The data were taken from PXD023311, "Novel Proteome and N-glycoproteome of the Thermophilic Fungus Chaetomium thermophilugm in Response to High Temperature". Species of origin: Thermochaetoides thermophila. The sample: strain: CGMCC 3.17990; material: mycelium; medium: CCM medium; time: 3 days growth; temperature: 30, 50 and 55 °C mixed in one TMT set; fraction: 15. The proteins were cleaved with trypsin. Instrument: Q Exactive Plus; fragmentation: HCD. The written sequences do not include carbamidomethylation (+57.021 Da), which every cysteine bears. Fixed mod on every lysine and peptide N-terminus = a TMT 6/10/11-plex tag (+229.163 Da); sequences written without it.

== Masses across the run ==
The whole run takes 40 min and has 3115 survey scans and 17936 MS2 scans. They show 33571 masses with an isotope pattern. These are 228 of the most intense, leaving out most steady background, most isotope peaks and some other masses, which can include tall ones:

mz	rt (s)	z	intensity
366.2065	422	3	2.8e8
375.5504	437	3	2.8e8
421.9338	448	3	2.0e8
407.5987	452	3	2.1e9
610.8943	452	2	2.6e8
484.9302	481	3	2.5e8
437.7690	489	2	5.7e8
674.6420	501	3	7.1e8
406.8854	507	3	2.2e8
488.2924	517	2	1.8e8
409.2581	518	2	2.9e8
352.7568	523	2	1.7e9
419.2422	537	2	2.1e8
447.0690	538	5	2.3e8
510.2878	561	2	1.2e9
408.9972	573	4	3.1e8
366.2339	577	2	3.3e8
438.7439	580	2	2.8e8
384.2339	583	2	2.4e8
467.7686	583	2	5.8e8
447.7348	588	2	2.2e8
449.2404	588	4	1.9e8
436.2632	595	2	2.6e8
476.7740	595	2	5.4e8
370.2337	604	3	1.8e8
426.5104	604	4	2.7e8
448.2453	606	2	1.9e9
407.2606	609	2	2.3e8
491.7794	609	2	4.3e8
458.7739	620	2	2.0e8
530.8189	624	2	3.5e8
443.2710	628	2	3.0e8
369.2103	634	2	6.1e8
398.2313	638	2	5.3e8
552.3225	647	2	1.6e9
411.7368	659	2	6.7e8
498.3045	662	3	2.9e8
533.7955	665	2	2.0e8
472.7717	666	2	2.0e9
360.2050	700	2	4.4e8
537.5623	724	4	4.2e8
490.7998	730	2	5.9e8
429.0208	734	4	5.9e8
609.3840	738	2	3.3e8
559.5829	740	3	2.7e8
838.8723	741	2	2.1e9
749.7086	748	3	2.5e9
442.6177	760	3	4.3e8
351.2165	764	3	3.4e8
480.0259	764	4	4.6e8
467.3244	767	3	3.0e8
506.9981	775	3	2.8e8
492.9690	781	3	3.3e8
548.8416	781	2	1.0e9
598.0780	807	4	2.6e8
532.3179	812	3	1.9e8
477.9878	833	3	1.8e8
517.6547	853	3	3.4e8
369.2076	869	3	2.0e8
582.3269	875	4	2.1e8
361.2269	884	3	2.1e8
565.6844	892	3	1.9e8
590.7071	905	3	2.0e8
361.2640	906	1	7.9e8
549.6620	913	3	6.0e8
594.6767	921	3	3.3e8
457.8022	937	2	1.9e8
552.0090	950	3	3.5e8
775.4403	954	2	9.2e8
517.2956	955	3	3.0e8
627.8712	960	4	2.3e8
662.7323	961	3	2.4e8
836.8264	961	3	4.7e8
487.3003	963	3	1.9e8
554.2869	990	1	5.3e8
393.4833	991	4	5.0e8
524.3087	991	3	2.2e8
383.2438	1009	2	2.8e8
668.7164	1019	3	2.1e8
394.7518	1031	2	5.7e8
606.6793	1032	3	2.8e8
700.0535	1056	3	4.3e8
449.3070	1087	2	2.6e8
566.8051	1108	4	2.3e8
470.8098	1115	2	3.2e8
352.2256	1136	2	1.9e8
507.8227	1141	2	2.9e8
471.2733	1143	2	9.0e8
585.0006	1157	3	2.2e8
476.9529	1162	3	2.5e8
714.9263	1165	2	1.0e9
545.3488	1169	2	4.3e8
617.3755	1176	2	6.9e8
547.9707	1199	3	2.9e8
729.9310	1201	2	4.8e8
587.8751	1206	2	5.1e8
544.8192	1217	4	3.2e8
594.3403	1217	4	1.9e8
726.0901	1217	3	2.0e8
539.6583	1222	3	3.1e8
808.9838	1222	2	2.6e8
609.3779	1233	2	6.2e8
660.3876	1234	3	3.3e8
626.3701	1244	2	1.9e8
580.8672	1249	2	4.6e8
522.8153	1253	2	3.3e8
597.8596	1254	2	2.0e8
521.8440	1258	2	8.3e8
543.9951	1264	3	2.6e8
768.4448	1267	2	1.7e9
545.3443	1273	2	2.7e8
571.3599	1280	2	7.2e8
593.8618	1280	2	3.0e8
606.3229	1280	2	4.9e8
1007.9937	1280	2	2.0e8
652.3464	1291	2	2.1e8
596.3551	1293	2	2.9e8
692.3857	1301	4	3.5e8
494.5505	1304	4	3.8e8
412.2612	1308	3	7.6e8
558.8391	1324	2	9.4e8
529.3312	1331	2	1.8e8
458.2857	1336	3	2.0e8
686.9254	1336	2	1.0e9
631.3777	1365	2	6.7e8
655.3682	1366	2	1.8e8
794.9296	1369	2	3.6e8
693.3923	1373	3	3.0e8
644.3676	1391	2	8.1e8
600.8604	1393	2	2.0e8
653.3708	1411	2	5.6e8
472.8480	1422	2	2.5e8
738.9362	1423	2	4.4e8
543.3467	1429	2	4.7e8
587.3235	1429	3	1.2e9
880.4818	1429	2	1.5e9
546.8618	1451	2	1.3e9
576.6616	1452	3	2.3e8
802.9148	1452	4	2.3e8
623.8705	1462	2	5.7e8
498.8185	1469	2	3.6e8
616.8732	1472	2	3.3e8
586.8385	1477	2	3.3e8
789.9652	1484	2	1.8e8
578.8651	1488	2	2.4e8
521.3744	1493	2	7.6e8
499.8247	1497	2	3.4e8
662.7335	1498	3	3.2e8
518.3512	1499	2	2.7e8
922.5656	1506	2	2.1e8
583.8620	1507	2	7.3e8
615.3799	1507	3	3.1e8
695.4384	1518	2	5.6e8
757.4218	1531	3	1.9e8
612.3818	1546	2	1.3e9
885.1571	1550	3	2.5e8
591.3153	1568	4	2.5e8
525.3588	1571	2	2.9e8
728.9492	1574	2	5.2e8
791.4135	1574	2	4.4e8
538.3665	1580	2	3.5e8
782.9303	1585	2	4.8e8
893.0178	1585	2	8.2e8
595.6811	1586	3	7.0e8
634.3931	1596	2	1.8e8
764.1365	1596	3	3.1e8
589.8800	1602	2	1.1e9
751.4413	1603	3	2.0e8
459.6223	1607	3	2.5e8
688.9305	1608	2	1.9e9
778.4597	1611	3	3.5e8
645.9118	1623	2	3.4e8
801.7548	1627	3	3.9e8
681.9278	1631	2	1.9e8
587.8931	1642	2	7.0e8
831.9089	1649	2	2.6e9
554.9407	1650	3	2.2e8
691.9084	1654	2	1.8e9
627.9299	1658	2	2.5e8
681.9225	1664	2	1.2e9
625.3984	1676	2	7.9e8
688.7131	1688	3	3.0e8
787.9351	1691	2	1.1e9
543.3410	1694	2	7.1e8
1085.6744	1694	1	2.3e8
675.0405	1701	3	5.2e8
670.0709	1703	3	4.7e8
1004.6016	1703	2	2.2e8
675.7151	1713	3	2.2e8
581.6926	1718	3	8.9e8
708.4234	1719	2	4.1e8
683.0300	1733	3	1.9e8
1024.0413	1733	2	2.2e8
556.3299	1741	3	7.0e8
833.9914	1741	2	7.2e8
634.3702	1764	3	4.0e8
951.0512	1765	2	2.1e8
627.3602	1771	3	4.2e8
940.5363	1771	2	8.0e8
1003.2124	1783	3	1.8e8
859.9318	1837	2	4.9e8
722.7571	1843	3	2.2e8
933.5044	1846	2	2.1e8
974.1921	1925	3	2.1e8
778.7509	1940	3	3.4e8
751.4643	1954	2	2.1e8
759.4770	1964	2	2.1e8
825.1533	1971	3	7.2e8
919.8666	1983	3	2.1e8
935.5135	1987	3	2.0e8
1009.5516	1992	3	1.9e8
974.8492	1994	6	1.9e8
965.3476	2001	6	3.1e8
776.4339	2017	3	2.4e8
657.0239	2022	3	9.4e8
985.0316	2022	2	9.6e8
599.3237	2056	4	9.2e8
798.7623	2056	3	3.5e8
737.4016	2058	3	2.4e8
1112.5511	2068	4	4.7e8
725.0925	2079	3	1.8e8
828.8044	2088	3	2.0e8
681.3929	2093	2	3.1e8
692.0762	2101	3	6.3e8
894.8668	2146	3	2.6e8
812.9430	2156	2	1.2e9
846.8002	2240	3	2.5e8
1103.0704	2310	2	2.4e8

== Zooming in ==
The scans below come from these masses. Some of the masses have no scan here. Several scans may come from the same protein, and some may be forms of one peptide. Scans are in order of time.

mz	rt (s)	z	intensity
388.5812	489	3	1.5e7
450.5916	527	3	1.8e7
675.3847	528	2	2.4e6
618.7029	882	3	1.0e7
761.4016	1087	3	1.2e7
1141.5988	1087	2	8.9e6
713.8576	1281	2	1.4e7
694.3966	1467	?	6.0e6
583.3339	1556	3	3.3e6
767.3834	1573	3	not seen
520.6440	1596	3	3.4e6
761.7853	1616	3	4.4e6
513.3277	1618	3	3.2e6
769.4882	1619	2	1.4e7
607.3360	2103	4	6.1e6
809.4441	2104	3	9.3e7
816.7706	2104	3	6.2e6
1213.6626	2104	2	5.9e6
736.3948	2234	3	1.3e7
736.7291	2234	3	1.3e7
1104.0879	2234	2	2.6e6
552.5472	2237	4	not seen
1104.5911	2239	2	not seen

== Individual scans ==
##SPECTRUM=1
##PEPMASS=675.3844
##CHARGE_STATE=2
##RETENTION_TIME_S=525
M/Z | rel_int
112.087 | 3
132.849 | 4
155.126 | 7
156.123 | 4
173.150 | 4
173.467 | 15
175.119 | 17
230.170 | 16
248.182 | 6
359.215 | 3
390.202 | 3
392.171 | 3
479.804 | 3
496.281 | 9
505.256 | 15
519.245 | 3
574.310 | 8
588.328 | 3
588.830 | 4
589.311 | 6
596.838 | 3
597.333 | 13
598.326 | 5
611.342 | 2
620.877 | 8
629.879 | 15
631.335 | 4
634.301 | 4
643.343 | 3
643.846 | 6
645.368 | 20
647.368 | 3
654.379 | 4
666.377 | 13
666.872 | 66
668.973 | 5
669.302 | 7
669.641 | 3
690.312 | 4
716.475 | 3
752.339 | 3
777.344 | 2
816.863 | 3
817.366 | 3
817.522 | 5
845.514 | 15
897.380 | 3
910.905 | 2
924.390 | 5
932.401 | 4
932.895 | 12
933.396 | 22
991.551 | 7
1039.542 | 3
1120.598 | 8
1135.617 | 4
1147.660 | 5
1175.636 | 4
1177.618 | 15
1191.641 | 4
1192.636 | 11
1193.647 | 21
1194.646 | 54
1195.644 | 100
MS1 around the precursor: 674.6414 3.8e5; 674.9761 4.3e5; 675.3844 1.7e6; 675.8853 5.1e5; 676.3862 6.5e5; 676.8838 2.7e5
Annotation: 175.119 (y1 +R), 392.171 (y3 +GC), 505.256 (y4 +I), 634.301 (y5 +E), 991.551 (y6 +K), 496.281 (y6 2+), 359.215 (b1 +E), 716.475 (b2 +K), 845.514 (b3 +E), 479.804 (b4 2+ +I), 1175.636 (b6 +GC), 588.328 (b6 2+), 817.522 (a3), 1147.660 (a6), 666.377 (precursor-H2O 2+), 666.872 (precursor-NH3 2+), 112.087 (imm(R-NH3)), 230.170 (whole tag), 588.830 (b6 2+ isotope)
Peptide: EKEIGCR
Match confidence: near certain
Alternative assignments: none
Source protein: Formate dehydrogenase (FDH, G0SGU4, Chaetomium thermophilum)

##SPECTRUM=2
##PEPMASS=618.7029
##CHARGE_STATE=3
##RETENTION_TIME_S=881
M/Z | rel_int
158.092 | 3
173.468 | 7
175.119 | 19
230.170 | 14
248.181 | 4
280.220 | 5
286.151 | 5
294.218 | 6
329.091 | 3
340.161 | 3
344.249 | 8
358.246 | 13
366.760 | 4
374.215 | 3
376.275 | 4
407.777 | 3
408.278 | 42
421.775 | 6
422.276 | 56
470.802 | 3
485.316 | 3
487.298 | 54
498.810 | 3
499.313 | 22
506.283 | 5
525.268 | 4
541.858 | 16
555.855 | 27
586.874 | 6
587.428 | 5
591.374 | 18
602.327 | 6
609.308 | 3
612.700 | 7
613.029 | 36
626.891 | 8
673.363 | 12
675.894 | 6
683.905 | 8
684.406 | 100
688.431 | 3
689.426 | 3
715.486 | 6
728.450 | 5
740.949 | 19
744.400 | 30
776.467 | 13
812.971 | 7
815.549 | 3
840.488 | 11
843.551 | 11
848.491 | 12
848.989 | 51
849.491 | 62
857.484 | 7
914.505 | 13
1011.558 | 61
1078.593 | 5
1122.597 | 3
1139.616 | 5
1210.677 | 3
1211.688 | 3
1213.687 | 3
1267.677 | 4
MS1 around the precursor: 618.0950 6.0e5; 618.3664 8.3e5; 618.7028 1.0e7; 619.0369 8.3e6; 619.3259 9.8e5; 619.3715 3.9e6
Annotation: 175.119 (y1 +R), 374.215 (y3 +AQ), 487.298 (y4 +L), 602.327 (y5 +D), 673.363 (y6 +A), 744.400 (y7 +A), 857.484 (y8 +I), 914.505 (y9 +G), 1011.558 (y10 +P), 506.283 (y10 2+), 1139.616 (y11 +Q), 1267.677 (y12 +Q), 587.428 (b1 +K), 294.218 (b1 2+), 715.486 (b2 +Q), 358.246 (b2 2+), 843.551 (b3 +Q), 422.276 (b3 2+), 470.802 (b4 2+ +P), 499.313 (b5 2+ +G), 555.855 (b6 2+ +I), 591.374 (b7 2+ +A), 626.891 (b8 2+ +A), 684.406 (b9 2+ +D), 740.949 (b10 2+ +L), 776.467 (b11 2+ +A), 840.488 (b12 2+ +Q), 158.092 (y1-NH3), 286.151 (y2-NH3), 1122.597 (y11-NH3), 675.894 (b9-NH3 2+), 815.549 (a3), 612.700 (precursor-H2O 3+), 613.029 (precursor-NH3 3+), 525.268 (internal PGIAAD), 230.170 (whole tag)
Peptide: KQQPGIAADLAQR
Match confidence: near certain
Alternative assignments: none
Source protein: Acetyl-CoA carboxylase-like protein (CTHT_0021690, G0S3L5, Chaetomium thermophilum)

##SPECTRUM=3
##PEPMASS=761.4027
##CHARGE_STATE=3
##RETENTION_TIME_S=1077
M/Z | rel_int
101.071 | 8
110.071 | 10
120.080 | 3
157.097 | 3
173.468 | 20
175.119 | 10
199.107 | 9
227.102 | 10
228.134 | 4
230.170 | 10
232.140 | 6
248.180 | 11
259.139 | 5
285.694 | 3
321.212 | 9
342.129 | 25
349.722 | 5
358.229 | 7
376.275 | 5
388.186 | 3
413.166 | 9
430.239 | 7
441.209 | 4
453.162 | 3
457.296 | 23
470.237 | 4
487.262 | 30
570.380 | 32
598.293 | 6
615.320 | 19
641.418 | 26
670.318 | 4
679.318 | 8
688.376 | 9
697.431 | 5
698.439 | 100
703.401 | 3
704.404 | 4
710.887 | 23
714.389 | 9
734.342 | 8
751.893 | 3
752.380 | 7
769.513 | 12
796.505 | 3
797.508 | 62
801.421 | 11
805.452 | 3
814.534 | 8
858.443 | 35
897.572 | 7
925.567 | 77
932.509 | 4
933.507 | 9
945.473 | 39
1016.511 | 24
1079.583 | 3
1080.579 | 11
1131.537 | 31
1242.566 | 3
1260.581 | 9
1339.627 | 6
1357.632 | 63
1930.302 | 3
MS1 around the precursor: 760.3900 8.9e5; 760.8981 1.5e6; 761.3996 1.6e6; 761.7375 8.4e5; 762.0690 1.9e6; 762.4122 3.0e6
Annotation: 175.119 (y1 +R), 232.140 (y2 +G), 430.239 (y4 +PT), 487.262 (y5 +G), 615.320 (y6 +Q), 714.389 (y7 +V), 801.421 (y8 +S), 858.443 (y9 +G), 945.473 (y10 +S), 1016.511 (y11 +A), 1131.537 (y12 +D), 1260.581 (y13 +E), 1357.632 (y14 +P), 679.318 (y14 2+), 358.229 (b1 +Q), 457.296 (b2 +V), 570.380 (b3 +L), 641.418 (b4 +A), 698.439 (b5 +G), 797.508 (b6 +V), 925.567 (b7 +Q), 470.237 (y5-NH3), 598.293 (y6-NH3), 1242.566 (y13-H2O), 1339.627 (y14-H2O), 670.318 (y14-H2O 2+), 734.342 (y15-H2O 2+), 769.513 (a6), 897.572 (a7), 157.097 (internal GV), 199.107 (internal PT), 227.102 (internal PE), 228.134 (internal VQ), 342.129 (internal PED), 413.166 (internal PEDA), 101.071 (imm(Q)), 230.170 (whole tag)
Peptide: QVLAGVQPEDASGSVQGPTGR
Match confidence: near certain
Alternative assignments: none
Source protein: AMP-dependent synthetase/ligase domain-containing protein (CTHT_0028540, G0S7R4, Chaetomium thermophilum)

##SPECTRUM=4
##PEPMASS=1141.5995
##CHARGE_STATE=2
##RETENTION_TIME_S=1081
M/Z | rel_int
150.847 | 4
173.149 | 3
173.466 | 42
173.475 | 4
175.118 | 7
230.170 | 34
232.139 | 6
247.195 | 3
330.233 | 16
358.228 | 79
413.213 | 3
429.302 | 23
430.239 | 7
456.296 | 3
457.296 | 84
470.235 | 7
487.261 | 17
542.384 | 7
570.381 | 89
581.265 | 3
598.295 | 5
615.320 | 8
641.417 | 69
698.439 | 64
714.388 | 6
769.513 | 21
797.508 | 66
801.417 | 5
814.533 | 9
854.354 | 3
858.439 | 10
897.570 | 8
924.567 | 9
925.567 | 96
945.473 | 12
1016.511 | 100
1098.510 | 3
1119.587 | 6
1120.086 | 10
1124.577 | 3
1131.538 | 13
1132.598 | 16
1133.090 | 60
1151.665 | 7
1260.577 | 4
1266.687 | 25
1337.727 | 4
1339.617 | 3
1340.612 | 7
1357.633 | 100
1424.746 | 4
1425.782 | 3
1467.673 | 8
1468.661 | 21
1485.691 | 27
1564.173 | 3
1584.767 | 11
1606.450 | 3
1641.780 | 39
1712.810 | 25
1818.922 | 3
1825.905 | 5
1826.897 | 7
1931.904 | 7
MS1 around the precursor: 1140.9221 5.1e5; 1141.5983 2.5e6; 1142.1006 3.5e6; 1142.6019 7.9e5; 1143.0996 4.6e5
Same neutral mass as scan 3, at another charge and at about the same time. The peaks in common include that scan's y7, y8, y9, y10, y11, y12, y13 and y14.
Annotation: 175.118 (y1 +R), 232.139 (y2 +G), 430.239 (y4 +PT), 487.261 (y5 +G), 615.320 (y6 +Q), 714.388 (y7 +V), 801.417 (y8 +S), 858.439 (y9 +G), 945.473 (y10 +S), 1016.511 (y11 +A), 1131.538 (y12 +D), 1260.577 (y13 +E), 1357.633 (y14 +P), 1485.691 (y15 +Q), 1584.767 (y16 +V), 1641.780 (y17 +G), 1712.810 (y18 +A), 1825.905 (y19 +L), 358.228 (b1 +Q), 457.296 (b2 +V), 570.381 (b3 +L), 641.417 (b4 +A), 698.439 (b5 +G), 797.508 (b6 +V), 925.567 (b7 +Q), 1151.665 (b9 +PE), 1266.687 (b10 +D), 1337.727 (b11 +A), 1424.746 (b12 +S), 413.213 (y4-NH3), 470.235 (y5-NH3), 598.295 (y6-NH3), 1339.617 (y14-H2O), 1340.612 (y14-NH3), 1467.673 (y15-H2O), 1468.661 (y15-NH3), 330.233 (a1), 429.302 (a2), 542.384 (a3), 769.513 (a6), 897.570 (a7), 1132.598 (precursor-H2O 2+), 1133.090 (precursor-NH3 2+), 230.170 (whole tag), 1826.897 (y19 isotope)
Peptide: QVLAGVQPEDASGSVQGPTGR
Match confidence: near certain
Alternative assignments: none
Source protein: AMP-dependent synthetase/ligase domain-containing protein (CTHT_0028540, G0S7R4, Chaetomium thermophilum)

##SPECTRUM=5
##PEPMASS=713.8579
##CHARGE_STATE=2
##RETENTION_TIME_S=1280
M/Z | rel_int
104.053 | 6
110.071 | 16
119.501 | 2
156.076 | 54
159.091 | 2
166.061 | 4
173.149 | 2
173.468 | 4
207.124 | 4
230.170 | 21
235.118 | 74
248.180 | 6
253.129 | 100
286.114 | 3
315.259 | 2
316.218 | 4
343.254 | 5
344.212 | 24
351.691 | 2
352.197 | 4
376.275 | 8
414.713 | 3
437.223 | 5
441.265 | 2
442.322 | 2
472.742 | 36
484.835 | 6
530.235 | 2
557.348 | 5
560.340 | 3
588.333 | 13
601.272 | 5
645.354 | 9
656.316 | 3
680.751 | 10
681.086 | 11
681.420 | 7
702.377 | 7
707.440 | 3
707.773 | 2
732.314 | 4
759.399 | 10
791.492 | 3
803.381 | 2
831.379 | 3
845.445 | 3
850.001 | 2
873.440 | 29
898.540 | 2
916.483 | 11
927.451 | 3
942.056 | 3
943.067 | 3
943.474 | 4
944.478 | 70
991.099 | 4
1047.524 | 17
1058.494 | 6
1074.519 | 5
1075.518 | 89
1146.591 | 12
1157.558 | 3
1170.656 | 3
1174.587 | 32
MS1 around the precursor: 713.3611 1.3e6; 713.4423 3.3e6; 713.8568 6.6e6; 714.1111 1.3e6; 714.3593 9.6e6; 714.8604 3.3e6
Annotation: 156.076 (y1 +H), 253.129 (y2 +P), 352.197 (y3 +V), 344.212 (b1 +N), 441.265 (b2 +P), 588.333 (b3 +F), 645.354 (b4 +G), 702.377 (b5 +G), 759.399 (b6 +G), 873.440 (b7 +N), 944.478 (b8 +A), 1075.518 (b9 +M), 1174.587 (b10 +V), 235.118 (y2-H2O), 927.451 (b8-NH3), 1058.494 (b9-NH3), 1157.558 (b10-NH3), 316.218 (a1), 560.340 (a3), 845.445 (a7), 916.483 (a8), 1047.524 (a9), 1146.591 (a10), 286.114 (internal GGGN), 530.235 (internal PFGGGN), 104.053 (imm(M)), 110.071 (imm(H)), 230.170 (whole tag)
Peptide: NPFGGGNAMVPH
Match confidence: near certain
Alternative assignments: none
Source protein: Formate dehydrogenase (FDH, G0SGU4, Chaetomium thermophilum)

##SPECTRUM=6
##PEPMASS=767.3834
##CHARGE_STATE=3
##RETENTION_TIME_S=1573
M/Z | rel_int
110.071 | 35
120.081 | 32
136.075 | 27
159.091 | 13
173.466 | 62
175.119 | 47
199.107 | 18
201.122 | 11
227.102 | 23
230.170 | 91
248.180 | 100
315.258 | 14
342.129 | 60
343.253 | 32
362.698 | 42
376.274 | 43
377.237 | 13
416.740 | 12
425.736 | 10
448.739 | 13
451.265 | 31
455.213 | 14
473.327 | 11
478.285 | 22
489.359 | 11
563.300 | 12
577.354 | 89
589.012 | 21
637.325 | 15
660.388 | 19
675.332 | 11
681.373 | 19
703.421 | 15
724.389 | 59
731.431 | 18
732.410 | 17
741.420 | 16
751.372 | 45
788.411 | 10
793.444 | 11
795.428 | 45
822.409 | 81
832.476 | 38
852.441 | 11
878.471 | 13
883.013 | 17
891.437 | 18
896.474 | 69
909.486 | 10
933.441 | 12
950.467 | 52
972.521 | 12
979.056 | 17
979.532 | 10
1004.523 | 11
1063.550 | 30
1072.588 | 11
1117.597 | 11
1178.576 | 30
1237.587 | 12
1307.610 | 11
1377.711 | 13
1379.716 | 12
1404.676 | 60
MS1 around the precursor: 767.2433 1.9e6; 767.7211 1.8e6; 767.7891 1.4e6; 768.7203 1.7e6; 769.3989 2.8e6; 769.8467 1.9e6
Annotation: 175.119 (y1 +R), 451.265 (y3 +YI), 637.325 (y5 +AD), 751.372 (y6 +N), 822.409 (y7 +A), 950.467 (y8 +Q), 1063.550 (y9 +L), 1178.576 (y10 +D), 1307.610 (y11 +E), 1404.676 (y12 +P), 377.237 (b1 +F), 478.285 (b2 +T), 577.354 (b3 +V), 724.389 (b4 +M[+15.9949]), 795.428 (b5 +A), 896.474 (b6 +T), 1237.587 (b9 +PED), 933.441 (y8-NH3), 660.388 (b4-CH4SO), 731.431 (b5-CH4SO), 832.476 (b6-CH4SO), 878.471 (b6-H2O), 199.107 (internal TP), 201.122 (internal TV), 227.102 (internal PE), 342.129 (internal PED), 455.213 (internal PEDL), 120.081 (imm(F)), 136.075 (imm(Y)), 230.170 (whole tag)
Peptide: FTVM[+15.9949]ATPEDLQANADYIR
Match confidence: near certain
Alternative assignments: none
Source protein: Acetyl-CoA carboxylase-like protein (CTHT_0021690, G0S3L5, Chaetomium thermophilum)

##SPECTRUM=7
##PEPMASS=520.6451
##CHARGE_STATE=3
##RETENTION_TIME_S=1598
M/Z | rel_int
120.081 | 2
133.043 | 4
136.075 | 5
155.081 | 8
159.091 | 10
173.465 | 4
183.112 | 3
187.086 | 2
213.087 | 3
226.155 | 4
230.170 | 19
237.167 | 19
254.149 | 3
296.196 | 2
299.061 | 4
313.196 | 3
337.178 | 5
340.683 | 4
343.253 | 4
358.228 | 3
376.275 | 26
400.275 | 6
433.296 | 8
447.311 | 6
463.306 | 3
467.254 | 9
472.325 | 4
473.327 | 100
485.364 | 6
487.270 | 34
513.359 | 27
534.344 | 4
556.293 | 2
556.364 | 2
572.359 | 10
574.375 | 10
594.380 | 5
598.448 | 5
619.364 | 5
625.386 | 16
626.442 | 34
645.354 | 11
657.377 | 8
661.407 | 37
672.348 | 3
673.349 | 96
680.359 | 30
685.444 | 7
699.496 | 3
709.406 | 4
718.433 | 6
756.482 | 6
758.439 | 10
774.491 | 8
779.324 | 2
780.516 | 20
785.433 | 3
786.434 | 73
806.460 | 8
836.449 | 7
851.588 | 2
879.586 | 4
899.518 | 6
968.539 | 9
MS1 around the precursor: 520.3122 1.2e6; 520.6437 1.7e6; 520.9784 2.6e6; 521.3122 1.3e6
Annotation: 376.275 (y1 +K), 473.327 (y2 +P), 237.167 (y2 2+), 574.375 (y3 +T), 661.407 (y4 +S), 774.491 (y5 +I), 358.228 (b2 +GA), 487.270 (b3 +E), 673.349 (b4 +W), 786.434 (b5 +L), 899.518 (b6 +I), 556.364 (y3-H2O), 756.482 (y5-H2O), 968.539 (b7-H2O), 645.354 (a4), 758.439 (a5), 159.091 (imm(W)), 230.170 (whole tag)
Peptide: GAEWLISTPK
Match confidence: near certain
Alternative assignments: none
Source protein: Glutamate--tRNA ligase, mitochondrial (CTHT_0026980, G0S6V2, Chaetomium thermophilum)

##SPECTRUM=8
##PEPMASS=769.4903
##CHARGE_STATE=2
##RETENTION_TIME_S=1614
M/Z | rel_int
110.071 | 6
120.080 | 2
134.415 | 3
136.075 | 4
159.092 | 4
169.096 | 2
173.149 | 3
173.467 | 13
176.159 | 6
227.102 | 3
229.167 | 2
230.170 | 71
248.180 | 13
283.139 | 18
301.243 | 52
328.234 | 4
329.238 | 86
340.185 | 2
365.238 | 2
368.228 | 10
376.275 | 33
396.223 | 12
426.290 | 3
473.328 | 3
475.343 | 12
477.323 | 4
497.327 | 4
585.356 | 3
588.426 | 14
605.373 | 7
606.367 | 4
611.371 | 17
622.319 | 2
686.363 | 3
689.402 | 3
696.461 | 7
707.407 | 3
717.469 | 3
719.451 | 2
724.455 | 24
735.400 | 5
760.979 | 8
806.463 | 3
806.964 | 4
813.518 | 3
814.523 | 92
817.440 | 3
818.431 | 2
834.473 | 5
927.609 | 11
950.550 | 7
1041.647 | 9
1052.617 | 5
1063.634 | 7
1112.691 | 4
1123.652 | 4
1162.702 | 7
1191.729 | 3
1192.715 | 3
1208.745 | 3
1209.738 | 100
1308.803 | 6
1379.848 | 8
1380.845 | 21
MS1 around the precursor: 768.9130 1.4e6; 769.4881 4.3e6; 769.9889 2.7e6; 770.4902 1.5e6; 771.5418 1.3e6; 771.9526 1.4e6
Annotation: 376.275 (y1 +K), 475.343 (y2 +V), 588.426 (y3 +L), 717.469 (y4 +E), 814.523 (y5 +P), 927.609 (y6 +L), 1041.647 (y7 +N), 1112.691 (y8 +A), 1209.738 (y9 +P), 605.373 (y9 2+), 329.238 (b1 +V), 426.290 (b2 +P), 497.327 (b3 +A), 611.371 (b4 +N), 724.455 (b5 +L), 950.550 (b7 +PE), 1063.634 (b8 +L), 1162.702 (b9 +V), 1191.729 (y9-H2O), 1192.715 (y9-NH3), 301.243 (a1), 696.461 (a5), 760.979 (precursor-NH3 2+), 169.096 (internal PA), 227.102 (internal PE), 283.139 (internal PAN), 340.185 (internal LPE), 396.223 (internal PANL), 622.319 (internal PANLPE), 230.170 (whole tag)
Peptide: VPANLPELVK
Match confidence: near certain
Alternative assignments: none
Source protein: Acyl-coenzyme A diphosphatase SCS3 (SCS3, G0S3N1, Chaetomium thermophilum)

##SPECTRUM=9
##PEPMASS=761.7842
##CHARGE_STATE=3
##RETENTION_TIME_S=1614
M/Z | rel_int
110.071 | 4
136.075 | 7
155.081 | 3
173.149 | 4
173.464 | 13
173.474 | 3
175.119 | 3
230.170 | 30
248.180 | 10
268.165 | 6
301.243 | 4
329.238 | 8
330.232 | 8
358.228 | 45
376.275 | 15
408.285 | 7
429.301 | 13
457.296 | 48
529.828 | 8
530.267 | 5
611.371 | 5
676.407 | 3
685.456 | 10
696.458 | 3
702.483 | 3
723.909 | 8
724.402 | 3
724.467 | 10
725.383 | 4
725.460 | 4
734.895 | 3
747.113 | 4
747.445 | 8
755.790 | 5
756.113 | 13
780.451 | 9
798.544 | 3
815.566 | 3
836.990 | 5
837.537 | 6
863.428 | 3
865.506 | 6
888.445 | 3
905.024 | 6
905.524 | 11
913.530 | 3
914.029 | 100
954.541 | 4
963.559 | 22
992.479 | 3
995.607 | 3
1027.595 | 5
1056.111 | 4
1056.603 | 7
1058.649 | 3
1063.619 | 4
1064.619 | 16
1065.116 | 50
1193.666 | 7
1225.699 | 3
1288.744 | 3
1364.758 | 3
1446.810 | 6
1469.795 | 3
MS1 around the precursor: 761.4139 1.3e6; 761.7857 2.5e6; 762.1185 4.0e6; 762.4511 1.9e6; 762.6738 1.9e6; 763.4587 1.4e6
Annotation: 376.275 (y1 +K), 702.483 (y4 +GLR), 815.566 (y5 +L), 408.285 (y5 2+), 1058.649 (y7 +NE), 529.828 (y7 2+), 1288.744 (y9 +TE), 1446.810 (y11 +GT), 723.909 (y11 2+), 780.451 (y12 2+ +L), 836.990 (y13 2+ +L), 865.506 (y14 2+ +G), 914.029 (y15 2+ +P), 963.559 (y16 2+ +V), 358.228 (b1 +Q), 457.296 (b2 +V), 611.371 (b4 +PG), 837.537 (b6 +LL), 995.607 (b8 +GT), 1225.699 (b10 +TE), 954.541 (b16 2+), 685.456 (y4-NH3), 798.544 (y5-NH3), 905.024 (y15-H2O 2+), 905.524 (y15-NH3 2+), 330.232 (a1), 429.301 (a2), 755.790 (precursor-H2O 3+), 756.113 (precursor-NH3 3+), 155.081 (internal PG), 268.165 (internal PGL), 230.170 (whole tag)
Peptide: QVPGLLGTTENELGLRK
Match confidence: near certain
Alternative assignments: none
Source protein: Formate dehydrogenase (FDH, G0SGU4, Chaetomium thermophilum)

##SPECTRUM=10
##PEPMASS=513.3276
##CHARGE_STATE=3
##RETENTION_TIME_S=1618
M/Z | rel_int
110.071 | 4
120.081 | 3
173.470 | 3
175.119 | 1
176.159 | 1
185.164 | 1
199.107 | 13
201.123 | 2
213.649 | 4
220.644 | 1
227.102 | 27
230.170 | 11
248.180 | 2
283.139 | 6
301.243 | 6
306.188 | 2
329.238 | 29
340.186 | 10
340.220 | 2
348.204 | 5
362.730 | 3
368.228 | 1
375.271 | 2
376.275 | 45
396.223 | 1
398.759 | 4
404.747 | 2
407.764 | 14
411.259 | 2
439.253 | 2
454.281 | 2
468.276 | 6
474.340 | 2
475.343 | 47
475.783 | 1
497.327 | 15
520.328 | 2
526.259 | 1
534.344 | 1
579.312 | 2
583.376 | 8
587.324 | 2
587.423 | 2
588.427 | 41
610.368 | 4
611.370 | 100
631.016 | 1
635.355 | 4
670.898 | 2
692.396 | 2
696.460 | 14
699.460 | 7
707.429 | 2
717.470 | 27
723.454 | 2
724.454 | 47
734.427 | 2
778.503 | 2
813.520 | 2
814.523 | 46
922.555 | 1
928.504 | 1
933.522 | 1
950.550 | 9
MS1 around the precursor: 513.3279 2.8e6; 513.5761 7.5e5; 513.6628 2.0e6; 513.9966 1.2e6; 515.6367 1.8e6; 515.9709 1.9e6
The same neutral mass as scan 8, in a different charge state and at about the same time. Shared peaks include scan 8's b4, b5, b7, y1, y2, y3, y4 and y5.
Annotation: 376.275 (y1 +K), 475.343 (y2 +V), 588.427 (y3 +L), 717.470 (y4 +E), 814.523 (y5 +P), 407.764 (y5 2+), 329.238 (b1 +V), 497.327 (b3 +PA), 611.370 (b4 +N), 724.454 (b5 +L), 950.550 (b7 +PE), 699.460 (y4-H2O), 398.759 (y5-H2O 2+), 707.429 (b5-NH3), 933.522 (b7-NH3), 301.243 (a1), 583.376 (a4), 696.460 (a5), 922.555 (a7), 199.107 (internal PE-CO), 227.102 (internal PE), 283.139 (internal PAN), 340.186 (internal LPE), 396.223 (internal PANL), 439.253 (internal PELV), 230.170 (whole tag)
Peptide: VPANLPELVK
Match confidence: near certain
Alternative assignments: none
Source protein: Acyl-coenzyme A diphosphatase SCS3 (SCS3, G0S3N1, Chaetomium thermophilum)

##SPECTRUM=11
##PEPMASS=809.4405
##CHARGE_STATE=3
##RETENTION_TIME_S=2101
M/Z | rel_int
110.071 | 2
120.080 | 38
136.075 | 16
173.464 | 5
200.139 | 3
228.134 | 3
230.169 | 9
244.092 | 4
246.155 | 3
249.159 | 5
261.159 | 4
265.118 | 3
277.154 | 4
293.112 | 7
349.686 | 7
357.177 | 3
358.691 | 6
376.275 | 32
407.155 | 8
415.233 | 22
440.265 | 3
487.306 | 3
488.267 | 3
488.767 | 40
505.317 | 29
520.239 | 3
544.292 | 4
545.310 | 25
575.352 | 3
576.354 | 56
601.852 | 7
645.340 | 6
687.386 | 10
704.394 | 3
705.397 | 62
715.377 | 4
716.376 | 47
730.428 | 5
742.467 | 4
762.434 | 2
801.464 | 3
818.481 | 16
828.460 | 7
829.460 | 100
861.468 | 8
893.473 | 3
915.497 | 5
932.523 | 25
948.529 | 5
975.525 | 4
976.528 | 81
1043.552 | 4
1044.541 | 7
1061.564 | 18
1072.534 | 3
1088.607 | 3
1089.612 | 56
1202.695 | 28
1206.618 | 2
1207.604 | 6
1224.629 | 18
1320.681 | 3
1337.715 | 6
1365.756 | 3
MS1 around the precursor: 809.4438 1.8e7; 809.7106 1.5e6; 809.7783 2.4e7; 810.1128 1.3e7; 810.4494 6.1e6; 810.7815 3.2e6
Annotation: 376.275 (y1 +K), 505.317 (y2 +E), 576.354 (y3 +A), 705.397 (y4 +E), 818.481 (y5 +L), 932.523 (y6 +N), 1061.564 (y7 +E), 1224.629 (y8 +Y), 1337.715 (y9 +L), 544.292 (b3 +ANE), 645.340 (b4 +T), 716.376 (b5 +A), 829.460 (b6 +L), 976.528 (b7 +F), 1089.612 (b8 +L), 1202.695 (b9 +L), 1365.756 (b10 +Y), 487.306 (y2-H2O), 687.386 (y4-H2O), 915.497 (y6-NH3), 1043.552 (y7-H2O), 1044.541 (y7-NH3), 1206.618 (y8-H2O), 1207.604 (y8-NH3), 1320.681 (y9-NH3), 801.464 (a6), 948.529 (a7), 200.139 (internal NL-CO), 228.134 (internal NL), 244.092 (internal NE), 249.159 (internal LY-CO), 261.159 (internal LF), 265.118 (internal YE-CO), 277.154 (internal LY), 293.112 (internal YE), 357.177 (internal ENL), 407.155 (internal YEN), 520.239 (internal LYEN), 120.080 (imm(F)), 136.075 (imm(Y)), 230.169 (whole tag)
Peptide: ANETALFLLYENLEAEK
Match confidence: near certain
Alternative assignments: none
Source protein: K Homology domain-containing protein (CTHT_0025510, G0S5Z9, Chaetomium thermophilum)

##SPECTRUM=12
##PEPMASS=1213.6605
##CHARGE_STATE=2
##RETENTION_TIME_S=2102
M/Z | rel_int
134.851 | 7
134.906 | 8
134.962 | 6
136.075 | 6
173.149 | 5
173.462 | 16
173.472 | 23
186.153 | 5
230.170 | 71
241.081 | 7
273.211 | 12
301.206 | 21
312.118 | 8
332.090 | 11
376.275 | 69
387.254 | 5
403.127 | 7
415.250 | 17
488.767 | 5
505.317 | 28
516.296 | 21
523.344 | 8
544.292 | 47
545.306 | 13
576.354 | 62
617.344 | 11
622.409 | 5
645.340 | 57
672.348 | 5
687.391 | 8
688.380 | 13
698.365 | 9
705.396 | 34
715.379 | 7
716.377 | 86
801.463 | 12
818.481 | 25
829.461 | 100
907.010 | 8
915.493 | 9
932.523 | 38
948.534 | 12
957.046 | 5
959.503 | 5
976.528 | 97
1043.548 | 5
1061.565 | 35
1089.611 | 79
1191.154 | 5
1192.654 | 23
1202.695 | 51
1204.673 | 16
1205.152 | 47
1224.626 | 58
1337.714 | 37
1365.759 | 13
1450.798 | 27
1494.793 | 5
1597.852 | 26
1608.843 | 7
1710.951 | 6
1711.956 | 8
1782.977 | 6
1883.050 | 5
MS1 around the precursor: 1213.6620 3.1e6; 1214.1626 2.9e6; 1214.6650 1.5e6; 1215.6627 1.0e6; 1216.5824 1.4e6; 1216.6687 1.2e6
Same neutral mass as scan 11, in a different charge state and at about the same time. Shared peaks include that scan's y2, y3, y4, y5, y6, y7, y8 and y9.
Annotation: 376.275 (y1 +K), 505.317 (y2 +E), 576.354 (y3 +A), 705.396 (y4 +E), 818.481 (y5 +L), 932.523 (y6 +N), 1061.565 (y7 +E), 1224.626 (y8 +Y), 1337.714 (y9 +L), 1450.798 (y10 +L), 1597.852 (y11 +F), 1710.951 (y12 +L), 301.206 (b1 +A), 415.250 (b2 +N), 544.292 (b3 +E), 645.340 (b4 +T), 716.377 (b5 +A), 829.461 (b6 +L), 976.528 (b7 +F), 1089.611 (b8 +L), 1202.695 (b9 +L), 1365.759 (b10 +Y), 1494.793 (b11 +E), 1608.843 (b12 +N), 687.391 (y4-H2O), 915.493 (y6-NH3), 1043.548 (y7-H2O), 698.365 (b5-H2O), 959.503 (b7-NH3), 273.211 (a1), 387.254 (a2), 516.296 (a3), 617.344 (a4), 688.380 (a5), 801.463 (a6), 948.534 (a7), 1205.152 (precursor-NH3 2+), 136.075 (imm(Y)), 230.170 (whole tag), 1711.956 (y12 isotope)
Peptide: ANETALFLLYENLEAEK
Match confidence: near certain
Alternative assignments: none
Source protein: K Homology domain-containing protein (CTHT_0025510, G0S5Z9, Chaetomium thermophilum)

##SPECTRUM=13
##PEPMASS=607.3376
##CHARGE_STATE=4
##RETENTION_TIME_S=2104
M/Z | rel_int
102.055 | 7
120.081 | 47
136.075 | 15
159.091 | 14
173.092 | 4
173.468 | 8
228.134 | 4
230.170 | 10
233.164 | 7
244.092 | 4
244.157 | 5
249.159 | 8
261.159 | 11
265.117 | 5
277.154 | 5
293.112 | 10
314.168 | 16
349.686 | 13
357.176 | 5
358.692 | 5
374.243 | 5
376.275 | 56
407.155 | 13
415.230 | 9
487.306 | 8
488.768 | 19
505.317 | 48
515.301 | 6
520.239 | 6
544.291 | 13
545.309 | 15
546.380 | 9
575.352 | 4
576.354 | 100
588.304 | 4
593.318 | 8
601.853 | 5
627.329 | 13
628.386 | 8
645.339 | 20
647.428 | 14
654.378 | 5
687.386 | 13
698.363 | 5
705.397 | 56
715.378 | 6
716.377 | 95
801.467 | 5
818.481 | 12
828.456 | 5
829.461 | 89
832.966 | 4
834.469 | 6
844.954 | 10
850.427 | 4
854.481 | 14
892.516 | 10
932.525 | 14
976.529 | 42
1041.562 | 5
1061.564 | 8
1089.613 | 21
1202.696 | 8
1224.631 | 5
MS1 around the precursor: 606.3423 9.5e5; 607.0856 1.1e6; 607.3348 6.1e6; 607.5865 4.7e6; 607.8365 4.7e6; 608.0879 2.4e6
Same neutral mass as scan 12, in a different charge state and at about the same time. The peaks in common include scan 12's y1, y2, y3, y4, y5, y6, y7 and y8.
Annotation: 376.275 (y1 +K), 505.317 (y2 +E), 576.354 (y3 +A), 705.397 (y4 +E), 818.481 (y5 +L), 932.525 (y6 +N), 1061.564 (y7 +E), 1224.631 (y8 +Y), 544.291 (b3 +ANE), 645.339 (b4 +T), 716.377 (b5 +A), 829.461 (b6 +L), 976.529 (b7 +F), 1089.613 (b8 +L), 1202.696 (b9 +L), 487.306 (y2-H2O), 244.157 (y2-H2O 2+), 687.386 (y4-H2O), 627.329 (b4-H2O), 698.363 (b5-H2O), 801.467 (a6), 173.092 (internal TA), 228.134 (internal NL), 233.164 (internal LF-CO), 244.092 (internal NE), 249.159 (internal LY-CO), 261.159 (internal LF), 265.117 (internal YE-CO), 277.154 (internal LY), 293.112 (internal YE), 314.168 (internal LEA), 357.176 (internal ENL), 374.243 (internal LFL), 407.155 (internal YEN), 520.239 (internal LYEN), 102.055 (imm(E)), 120.081 (imm(F)), 136.075 (imm(Y)), 230.170 (whole tag)
Peptide: ANETALFLLYENLEAEK
Match confidence: near certain
Alternative assignments: none
Source protein: K Homology domain-containing protein (CTHT_0025510, G0S5Z9, Chaetomium thermophilum)

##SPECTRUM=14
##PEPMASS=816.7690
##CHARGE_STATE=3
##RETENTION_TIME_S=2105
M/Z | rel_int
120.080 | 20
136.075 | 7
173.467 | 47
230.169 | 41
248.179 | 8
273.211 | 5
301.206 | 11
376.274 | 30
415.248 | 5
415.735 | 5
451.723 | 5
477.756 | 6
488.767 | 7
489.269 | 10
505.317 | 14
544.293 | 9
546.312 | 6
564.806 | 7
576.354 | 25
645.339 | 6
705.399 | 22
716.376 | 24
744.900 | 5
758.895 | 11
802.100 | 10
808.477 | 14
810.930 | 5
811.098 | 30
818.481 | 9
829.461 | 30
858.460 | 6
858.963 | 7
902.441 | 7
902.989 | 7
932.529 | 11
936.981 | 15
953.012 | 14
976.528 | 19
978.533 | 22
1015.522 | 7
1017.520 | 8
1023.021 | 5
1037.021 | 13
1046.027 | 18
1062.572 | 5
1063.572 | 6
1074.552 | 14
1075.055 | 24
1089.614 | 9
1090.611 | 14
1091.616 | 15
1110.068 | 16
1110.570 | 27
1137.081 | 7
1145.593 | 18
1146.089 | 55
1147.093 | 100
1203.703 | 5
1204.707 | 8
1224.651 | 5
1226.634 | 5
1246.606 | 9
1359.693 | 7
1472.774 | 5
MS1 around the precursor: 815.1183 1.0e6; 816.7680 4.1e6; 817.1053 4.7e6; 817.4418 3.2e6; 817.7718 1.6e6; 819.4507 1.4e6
Relative to scan 13, this peptide measures about 21.96 Da heavier. Recurring here: that scan's b7, b8, y1, y2, y3, y4, y5 and y6. Moved by the same mass: scan 13's y8 to 1246.606.
Annotation: 376.274 (y1 +K), 505.317 (y2 +E), 576.354 (y3 +A), 705.399 (y4 +E), 818.481 (y5 +L), 932.529 (y6 +N), 1246.606 (y8 +YE[+21.9819]), 1359.693 (y9 +L), 1472.774 (y10 +L), 953.012 (y14 2+), 1074.552 (y16 2+ +NE), 301.206 (b1 +A), 415.248 (b2 +N), 544.293 (b3 +E), 645.339 (b4 +T), 716.376 (b5 +A), 829.461 (b6 +L), 976.528 (b7 +F), 1089.614 (b8 +L), 858.460 (y12-NH3 2+), 273.211 (a1), 811.098 (precursor-NH3 3+), 1224.651 (precursor 2+), 120.080 (imm(F)), 136.075 (imm(Y)), 230.169 (whole tag), 858.963 (y12-NH3 2+ isotope), 1075.055 (y16 2+ isotope)
Peptide: ANETALFLLYENLEAEK with a sodium ion in place of a proton (+21.982 Da) (unlocalised)
Match confidence: very likely
Alternative assignments: none
Source protein: K Homology domain-containing protein (CTHT_0025510, G0S5Z9, Chaetomium thermophilum)

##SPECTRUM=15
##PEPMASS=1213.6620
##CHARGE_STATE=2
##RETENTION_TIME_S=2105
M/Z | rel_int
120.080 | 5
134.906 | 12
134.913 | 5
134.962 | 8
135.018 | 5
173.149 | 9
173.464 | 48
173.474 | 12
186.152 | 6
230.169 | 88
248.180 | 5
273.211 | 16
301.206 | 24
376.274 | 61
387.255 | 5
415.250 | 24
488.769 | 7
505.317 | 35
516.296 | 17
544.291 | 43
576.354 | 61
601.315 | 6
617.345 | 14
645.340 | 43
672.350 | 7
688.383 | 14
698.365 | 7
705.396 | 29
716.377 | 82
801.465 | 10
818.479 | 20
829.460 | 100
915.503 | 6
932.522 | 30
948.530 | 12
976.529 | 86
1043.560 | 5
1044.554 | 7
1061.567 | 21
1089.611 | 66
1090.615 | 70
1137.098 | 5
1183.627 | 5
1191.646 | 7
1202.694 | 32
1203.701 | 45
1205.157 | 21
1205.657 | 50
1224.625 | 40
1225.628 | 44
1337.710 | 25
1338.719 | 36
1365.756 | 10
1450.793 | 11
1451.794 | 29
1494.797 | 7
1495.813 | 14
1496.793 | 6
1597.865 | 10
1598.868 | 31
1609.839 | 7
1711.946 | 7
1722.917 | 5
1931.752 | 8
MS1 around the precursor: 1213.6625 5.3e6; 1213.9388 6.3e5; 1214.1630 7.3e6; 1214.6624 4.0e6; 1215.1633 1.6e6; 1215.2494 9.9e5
Same precursor as scan 12 and at about the same time. Recurring here: that scan's y4, y5, y6, y7, y8, y9, y10 and y11.
Annotation: 376.274 (y1 +K), 505.317 (y2 +E), 576.354 (y3 +A), 705.396 (y4 +E), 818.479 (y5 +L), 932.522 (y6 +N), 1061.567 (y7 +E), 1224.625 (y8 +Y), 1337.710 (y9 +L), 1450.793 (y10 +L), 1597.865 (y11 +F), 301.206 (b1 +A), 415.250 (b2 +N), 544.291 (b3 +E), 645.340 (b4 +T), 716.377 (b5 +A), 829.460 (b6 +L), 976.529 (b7 +F), 1089.611 (b8 +L), 1202.694 (b9 +L), 1365.756 (b10 +Y), 1494.797 (b11 +E), 915.503 (y6-NH3), 1043.560 (y7-H2O), 698.365 (b5-H2O), 273.211 (a1), 387.255 (a2), 516.296 (a3), 617.345 (a4), 688.383 (a5), 801.465 (a6), 948.530 (a7), 1205.157 (precursor-NH3 2+), 120.080 (imm(F)), 230.169 (whole tag), 1090.615 (b8 isotope), 1203.701 (b9 isotope), 1205.657 (precursor-NH3 2+ isotope), 1225.628 (y8 isotope), 1338.719 (y9 isotope)
Peptide: ANETALFLLYENLEAEK
Match confidence: near certain
Alternative assignments: none
Source protein: K Homology domain-containing protein (CTHT_0025510, G0S5Z9, Chaetomium thermophilum)

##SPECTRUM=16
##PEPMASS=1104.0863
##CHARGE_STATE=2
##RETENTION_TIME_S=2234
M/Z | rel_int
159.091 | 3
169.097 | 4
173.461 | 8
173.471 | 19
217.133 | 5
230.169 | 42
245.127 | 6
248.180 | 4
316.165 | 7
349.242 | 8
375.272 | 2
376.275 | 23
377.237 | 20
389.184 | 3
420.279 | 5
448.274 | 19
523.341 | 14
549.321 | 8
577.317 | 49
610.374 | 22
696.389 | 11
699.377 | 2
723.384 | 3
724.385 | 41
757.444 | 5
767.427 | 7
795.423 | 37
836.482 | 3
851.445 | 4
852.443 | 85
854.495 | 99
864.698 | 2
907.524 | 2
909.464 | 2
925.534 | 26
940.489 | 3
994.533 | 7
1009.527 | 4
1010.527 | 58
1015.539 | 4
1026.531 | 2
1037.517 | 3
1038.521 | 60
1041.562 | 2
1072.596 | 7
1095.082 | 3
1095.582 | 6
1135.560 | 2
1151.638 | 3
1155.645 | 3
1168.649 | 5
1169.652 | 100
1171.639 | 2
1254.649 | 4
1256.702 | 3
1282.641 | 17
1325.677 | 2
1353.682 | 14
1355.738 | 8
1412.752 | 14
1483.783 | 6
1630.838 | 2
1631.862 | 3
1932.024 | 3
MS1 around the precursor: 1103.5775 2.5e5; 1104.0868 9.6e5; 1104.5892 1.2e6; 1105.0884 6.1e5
Annotation: 376.275 (y1 +K), 523.341 (y2 +F), 610.374 (y3 +S), 757.444 (y4 +F), 854.495 (y5 +P), 925.534 (y6 +A), 1072.596 (y7 +F), 1169.652 (y8 +P), 1355.738 (y9 +W), 1412.752 (y10 +G), 1483.783 (y11 +A), 377.237 (b1 +F), 448.274 (b2 +A), 577.317 (b3 +E), 724.385 (b4 +F), 795.423 (b5 +A), 852.443 (b6 +G), 1038.521 (b7 +W), 1282.641 (b9 +PF), 1353.682 (b10 +A), 836.482 (y5-H2O), 907.524 (y6-H2O), 1151.638 (y8-H2O), 349.242 (a1), 420.279 (a2), 549.321 (a3), 696.389 (a4), 767.427 (a5), 1010.527 (a7), 1254.649 (a9), 1325.677 (a10), 1095.082 (precursor-H2O 2+), 1095.582 (precursor-NH3 2+), 169.097 (internal AP), 217.133 (internal PF-CO), 245.127 (internal PF), 316.165 (internal PFA), 159.091 (imm(W)), 230.169 (whole tag)
Peptide: FAEFAGWPFAPFSFK
Match confidence: near certain
Alternative assignments: none
Source protein: V-type proton ATPase subunit a (CTHT_0006730, G0RYH7, Chaetomium thermophilum)

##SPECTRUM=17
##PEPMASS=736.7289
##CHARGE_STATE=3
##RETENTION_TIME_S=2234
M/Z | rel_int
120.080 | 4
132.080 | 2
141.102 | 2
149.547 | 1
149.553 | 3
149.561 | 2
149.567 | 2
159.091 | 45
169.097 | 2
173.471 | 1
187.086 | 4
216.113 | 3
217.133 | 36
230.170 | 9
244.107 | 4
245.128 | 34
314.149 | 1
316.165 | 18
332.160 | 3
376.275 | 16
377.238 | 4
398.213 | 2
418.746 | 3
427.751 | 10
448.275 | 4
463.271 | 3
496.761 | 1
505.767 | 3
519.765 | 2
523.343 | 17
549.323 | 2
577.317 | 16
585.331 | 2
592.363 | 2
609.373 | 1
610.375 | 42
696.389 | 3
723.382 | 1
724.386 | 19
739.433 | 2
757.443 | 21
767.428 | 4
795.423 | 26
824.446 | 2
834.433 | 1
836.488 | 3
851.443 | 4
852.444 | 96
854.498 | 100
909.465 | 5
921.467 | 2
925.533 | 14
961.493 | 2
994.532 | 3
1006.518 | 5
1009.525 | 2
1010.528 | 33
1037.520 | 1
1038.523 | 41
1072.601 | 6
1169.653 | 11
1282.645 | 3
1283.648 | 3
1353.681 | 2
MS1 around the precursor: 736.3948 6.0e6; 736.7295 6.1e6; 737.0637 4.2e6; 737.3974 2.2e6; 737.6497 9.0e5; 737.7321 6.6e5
Annotation: 376.275 (y1 +K), 523.343 (y2 +F), 610.375 (y3 +S), 757.443 (y4 +F), 854.498 (y5 +P), 427.751 (y5 2+), 925.533 (y6 +A), 463.271 (y6 2+), 1072.601 (y7 +F), 1169.653 (y8 +P), 585.331 (y8 2+), 377.238 (b1 +F), 448.275 (b2 +A), 577.317 (b3 +E), 724.386 (b4 +F), 795.423 (b5 +A), 852.444 (b6 +G), 1038.523 (b7 +W), 1282.645 (b9 +PF), 1353.681 (b10 +A), 592.363 (y3-H2O), 739.433 (y4-H2O), 836.488 (y5-H2O), 418.746 (y5-H2O 2+), 834.433 (b6-H2O), 549.323 (a3), 696.389 (a4), 767.428 (a5), 824.446 (a6), 1010.528 (a7), 141.102 (internal AP-CO), 169.097 (internal AP), 216.113 (internal GW-CO), 217.133 (internal PF-CO), 244.107 (internal GW), 245.128 (internal PF), 314.149 (internal PFS-H2O), 316.165 (internal PFA), 332.160 (internal PFS), 120.080 (imm(F)), 159.091 (imm(W)), 230.170 (whole tag), 1283.648 (b9 isotope)
Peptide: FAEFAGWPFAPFSFK as its M+1 isotope
Match confidence: near certain
Alternative assignments: none
Source protein: V-type proton ATPase subunit a (CTHT_0006730, G0RYH7, Chaetomium thermophilum)

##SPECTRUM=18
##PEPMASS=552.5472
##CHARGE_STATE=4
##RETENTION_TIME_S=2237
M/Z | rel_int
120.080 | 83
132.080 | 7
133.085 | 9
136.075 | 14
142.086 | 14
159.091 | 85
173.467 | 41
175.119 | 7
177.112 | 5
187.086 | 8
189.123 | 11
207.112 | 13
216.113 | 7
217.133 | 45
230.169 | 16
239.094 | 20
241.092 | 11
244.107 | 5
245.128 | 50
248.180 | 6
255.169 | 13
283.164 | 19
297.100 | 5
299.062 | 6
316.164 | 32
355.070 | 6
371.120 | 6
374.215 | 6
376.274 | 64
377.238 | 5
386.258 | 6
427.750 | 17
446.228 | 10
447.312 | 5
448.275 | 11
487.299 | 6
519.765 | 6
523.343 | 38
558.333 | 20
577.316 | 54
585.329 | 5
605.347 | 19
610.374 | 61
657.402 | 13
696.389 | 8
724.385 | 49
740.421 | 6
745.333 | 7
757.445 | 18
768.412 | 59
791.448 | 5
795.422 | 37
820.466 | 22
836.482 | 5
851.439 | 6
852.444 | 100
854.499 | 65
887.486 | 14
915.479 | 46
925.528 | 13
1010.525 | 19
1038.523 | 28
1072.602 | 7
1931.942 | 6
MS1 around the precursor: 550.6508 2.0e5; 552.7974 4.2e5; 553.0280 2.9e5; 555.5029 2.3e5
The same neutral mass as scan 16, in a different charge state and at about the same time. The peaks in common include that scan's b7, y1, y2, y3, y4, y5, y6 and y7.
Annotation: 376.274 (y1 +K), 523.343 (y2 +F), 610.374 (y3 +S), 757.445 (y4 +F), 854.499 (y5 +P), 427.750 (y5 2+), 925.528 (y6 +A), 1072.602 (y7 +F), 585.329 (y8 2+ +P), 377.238 (b1 +F), 448.275 (b2 +A), 577.316 (b3 +E), 724.385 (b4 +F), 795.422 (b5 +A), 852.444 (b6 +G), 1038.523 (b7 +W), 740.421 (y4-NH3), 836.482 (y5-H2O), 696.389 (a4), 1010.525 (a7), 216.113 (internal GW-CO), 217.133 (internal PF-CO), 244.107 (internal GW), 245.128 (internal PF), 316.164 (internal PFA), 120.080 (imm(F)), 159.091 (imm(W)), 230.169 (whole tag)
Peptide: FAEFAGWPFAPFSFK
Match confidence: near certain
Alternative assignments: none
Source protein: V-type proton ATPase subunit a (CTHT_0006730, G0RYH7, Chaetomium thermophilum)

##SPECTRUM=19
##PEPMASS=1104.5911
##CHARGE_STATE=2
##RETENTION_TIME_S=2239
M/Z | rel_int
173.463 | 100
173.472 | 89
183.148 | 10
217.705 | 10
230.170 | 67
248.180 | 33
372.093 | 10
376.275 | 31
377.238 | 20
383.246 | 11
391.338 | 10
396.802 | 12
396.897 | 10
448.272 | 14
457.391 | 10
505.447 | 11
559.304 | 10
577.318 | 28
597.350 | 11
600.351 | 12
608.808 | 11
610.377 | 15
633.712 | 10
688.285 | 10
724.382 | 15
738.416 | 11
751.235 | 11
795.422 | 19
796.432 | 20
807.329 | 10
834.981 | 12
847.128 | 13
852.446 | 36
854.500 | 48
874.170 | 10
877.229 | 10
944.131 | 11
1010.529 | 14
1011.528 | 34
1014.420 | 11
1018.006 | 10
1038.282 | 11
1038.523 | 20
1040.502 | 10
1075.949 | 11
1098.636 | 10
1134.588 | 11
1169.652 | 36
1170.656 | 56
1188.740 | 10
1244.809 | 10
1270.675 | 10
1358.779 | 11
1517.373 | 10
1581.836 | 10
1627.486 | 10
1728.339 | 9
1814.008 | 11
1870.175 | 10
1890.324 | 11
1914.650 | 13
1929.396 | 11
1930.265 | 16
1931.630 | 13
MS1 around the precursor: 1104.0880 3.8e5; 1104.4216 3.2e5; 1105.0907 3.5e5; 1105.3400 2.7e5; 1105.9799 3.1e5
Annotation: 376.275 (y1 +K), 610.377 (y3 +SF), 854.500 (y5 +PF), 1169.652 (y8 +PFA), 377.238 (b1 +F), 448.272 (b2 +A), 577.318 (b3 +E), 724.382 (b4 +F), 795.422 (b5 +A), 852.446 (b6 +G), 1038.523 (b7 +W), 559.304 (b3-H2O), 1010.529 (a7), 230.170 (whole tag), 1011.528 (a7 isotope), 1170.656 (y8 isotope)
Peptide: FAEFAGWPFAPFSFK as its M+1 isotope
Match confidence: near certain
Alternative assignments: none
Source protein: V-type proton ATPase subunit a (CTHT_0006730, G0RYH7, Chaetomium thermophilum)

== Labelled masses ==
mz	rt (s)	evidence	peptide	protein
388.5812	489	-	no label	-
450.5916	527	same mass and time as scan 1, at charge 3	EKEIGCR	FDH
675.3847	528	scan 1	EKEIGCR	FDH
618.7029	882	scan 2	KQQPGIAADLAQR	Acetyl-CoA carboxylase-like protein (G0S3L5)
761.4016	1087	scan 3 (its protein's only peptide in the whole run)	QVLAGVQPEDASGSVQGPTGR	AMP-dependent synthetase/ligase domain-containing protein (G0S7R4) (rests on one peptide)
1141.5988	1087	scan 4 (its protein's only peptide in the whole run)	QVLAGVQPEDASGSVQGPTGR	AMP-dependent synthetase/ligase domain-containing protein (G0S7R4) (rests on one peptide)
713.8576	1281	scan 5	NPFGGGNAMVPH	FDH
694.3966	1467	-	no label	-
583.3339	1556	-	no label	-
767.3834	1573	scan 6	FTVM[+15.9949]ATPEDLQANADYIR	Acetyl-CoA carboxylase-like protein (G0S3L5)
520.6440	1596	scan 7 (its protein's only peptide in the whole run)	GAEWLISTPK	Glutamate--tRNA ligase, mitochondrial (G0S6V2) (rests on one peptide)
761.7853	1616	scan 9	QVPGLLGTTENELGLRK	FDH
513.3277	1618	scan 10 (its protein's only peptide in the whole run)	VPANLPELVK	SCS3 (rests on one peptide)
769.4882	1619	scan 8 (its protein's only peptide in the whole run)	VPANLPELVK	SCS3 (rests on one peptide)
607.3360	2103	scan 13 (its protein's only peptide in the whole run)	ANETALFLLYENLEAEK	K Homology domain-containing protein (G0S5Z9) (rests on one peptide)
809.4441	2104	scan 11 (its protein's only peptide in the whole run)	ANETALFLLYENLEAEK	K Homology domain-containing protein (G0S5Z9) (rests on one peptide)
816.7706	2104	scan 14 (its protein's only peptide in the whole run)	ANETALFLLYENLEAEK + a sodium ion in place of a proton (+21.982 Da) (site open)	K Homology domain-containing protein (G0S5Z9) (rests on one peptide)
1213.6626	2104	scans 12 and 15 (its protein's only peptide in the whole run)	ANETALFLLYENLEAEK	K Homology domain-containing protein (G0S5Z9) (rests on one peptide)
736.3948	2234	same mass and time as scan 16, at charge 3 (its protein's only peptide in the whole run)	FAEFAGWPFAPFSFK	V-type proton ATPase subunit a (G0RYH7) (rests on one peptide)
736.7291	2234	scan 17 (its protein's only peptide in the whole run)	FAEFAGWPFAPFSFK as its M+1 isotope	V-type proton ATPase subunit a (G0RYH7) (rests on one peptide)
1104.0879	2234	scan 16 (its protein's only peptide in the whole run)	FAEFAGWPFAPFSFK	V-type proton ATPase subunit a (G0RYH7) (rests on one peptide)
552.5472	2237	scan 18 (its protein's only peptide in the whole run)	FAEFAGWPFAPFSFK	V-type proton ATPase subunit a (G0RYH7) (rests on one peptide)
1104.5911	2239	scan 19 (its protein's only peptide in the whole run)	FAEFAGWPFAPFSFK as its M+1 isotope	V-type proton ATPase subunit a (G0RYH7) (rests on one peptide)

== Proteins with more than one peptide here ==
- Scans 1, 5 and 9: 3 peptides of Formate dehydrogenase (FDH, G0SGU4, Chaetomium thermophilum). These scans cover residues 17-33, 205-211 and 301-312 of its 370 residues.
- Scans 2 and 6: 2 peptides of Acetyl-CoA carboxylase-like protein (CTHT_0021690, G0S3L5, Chaetomium thermophilum). These scans cover residues 93-110 and 1224-1236 of its 2297 residues.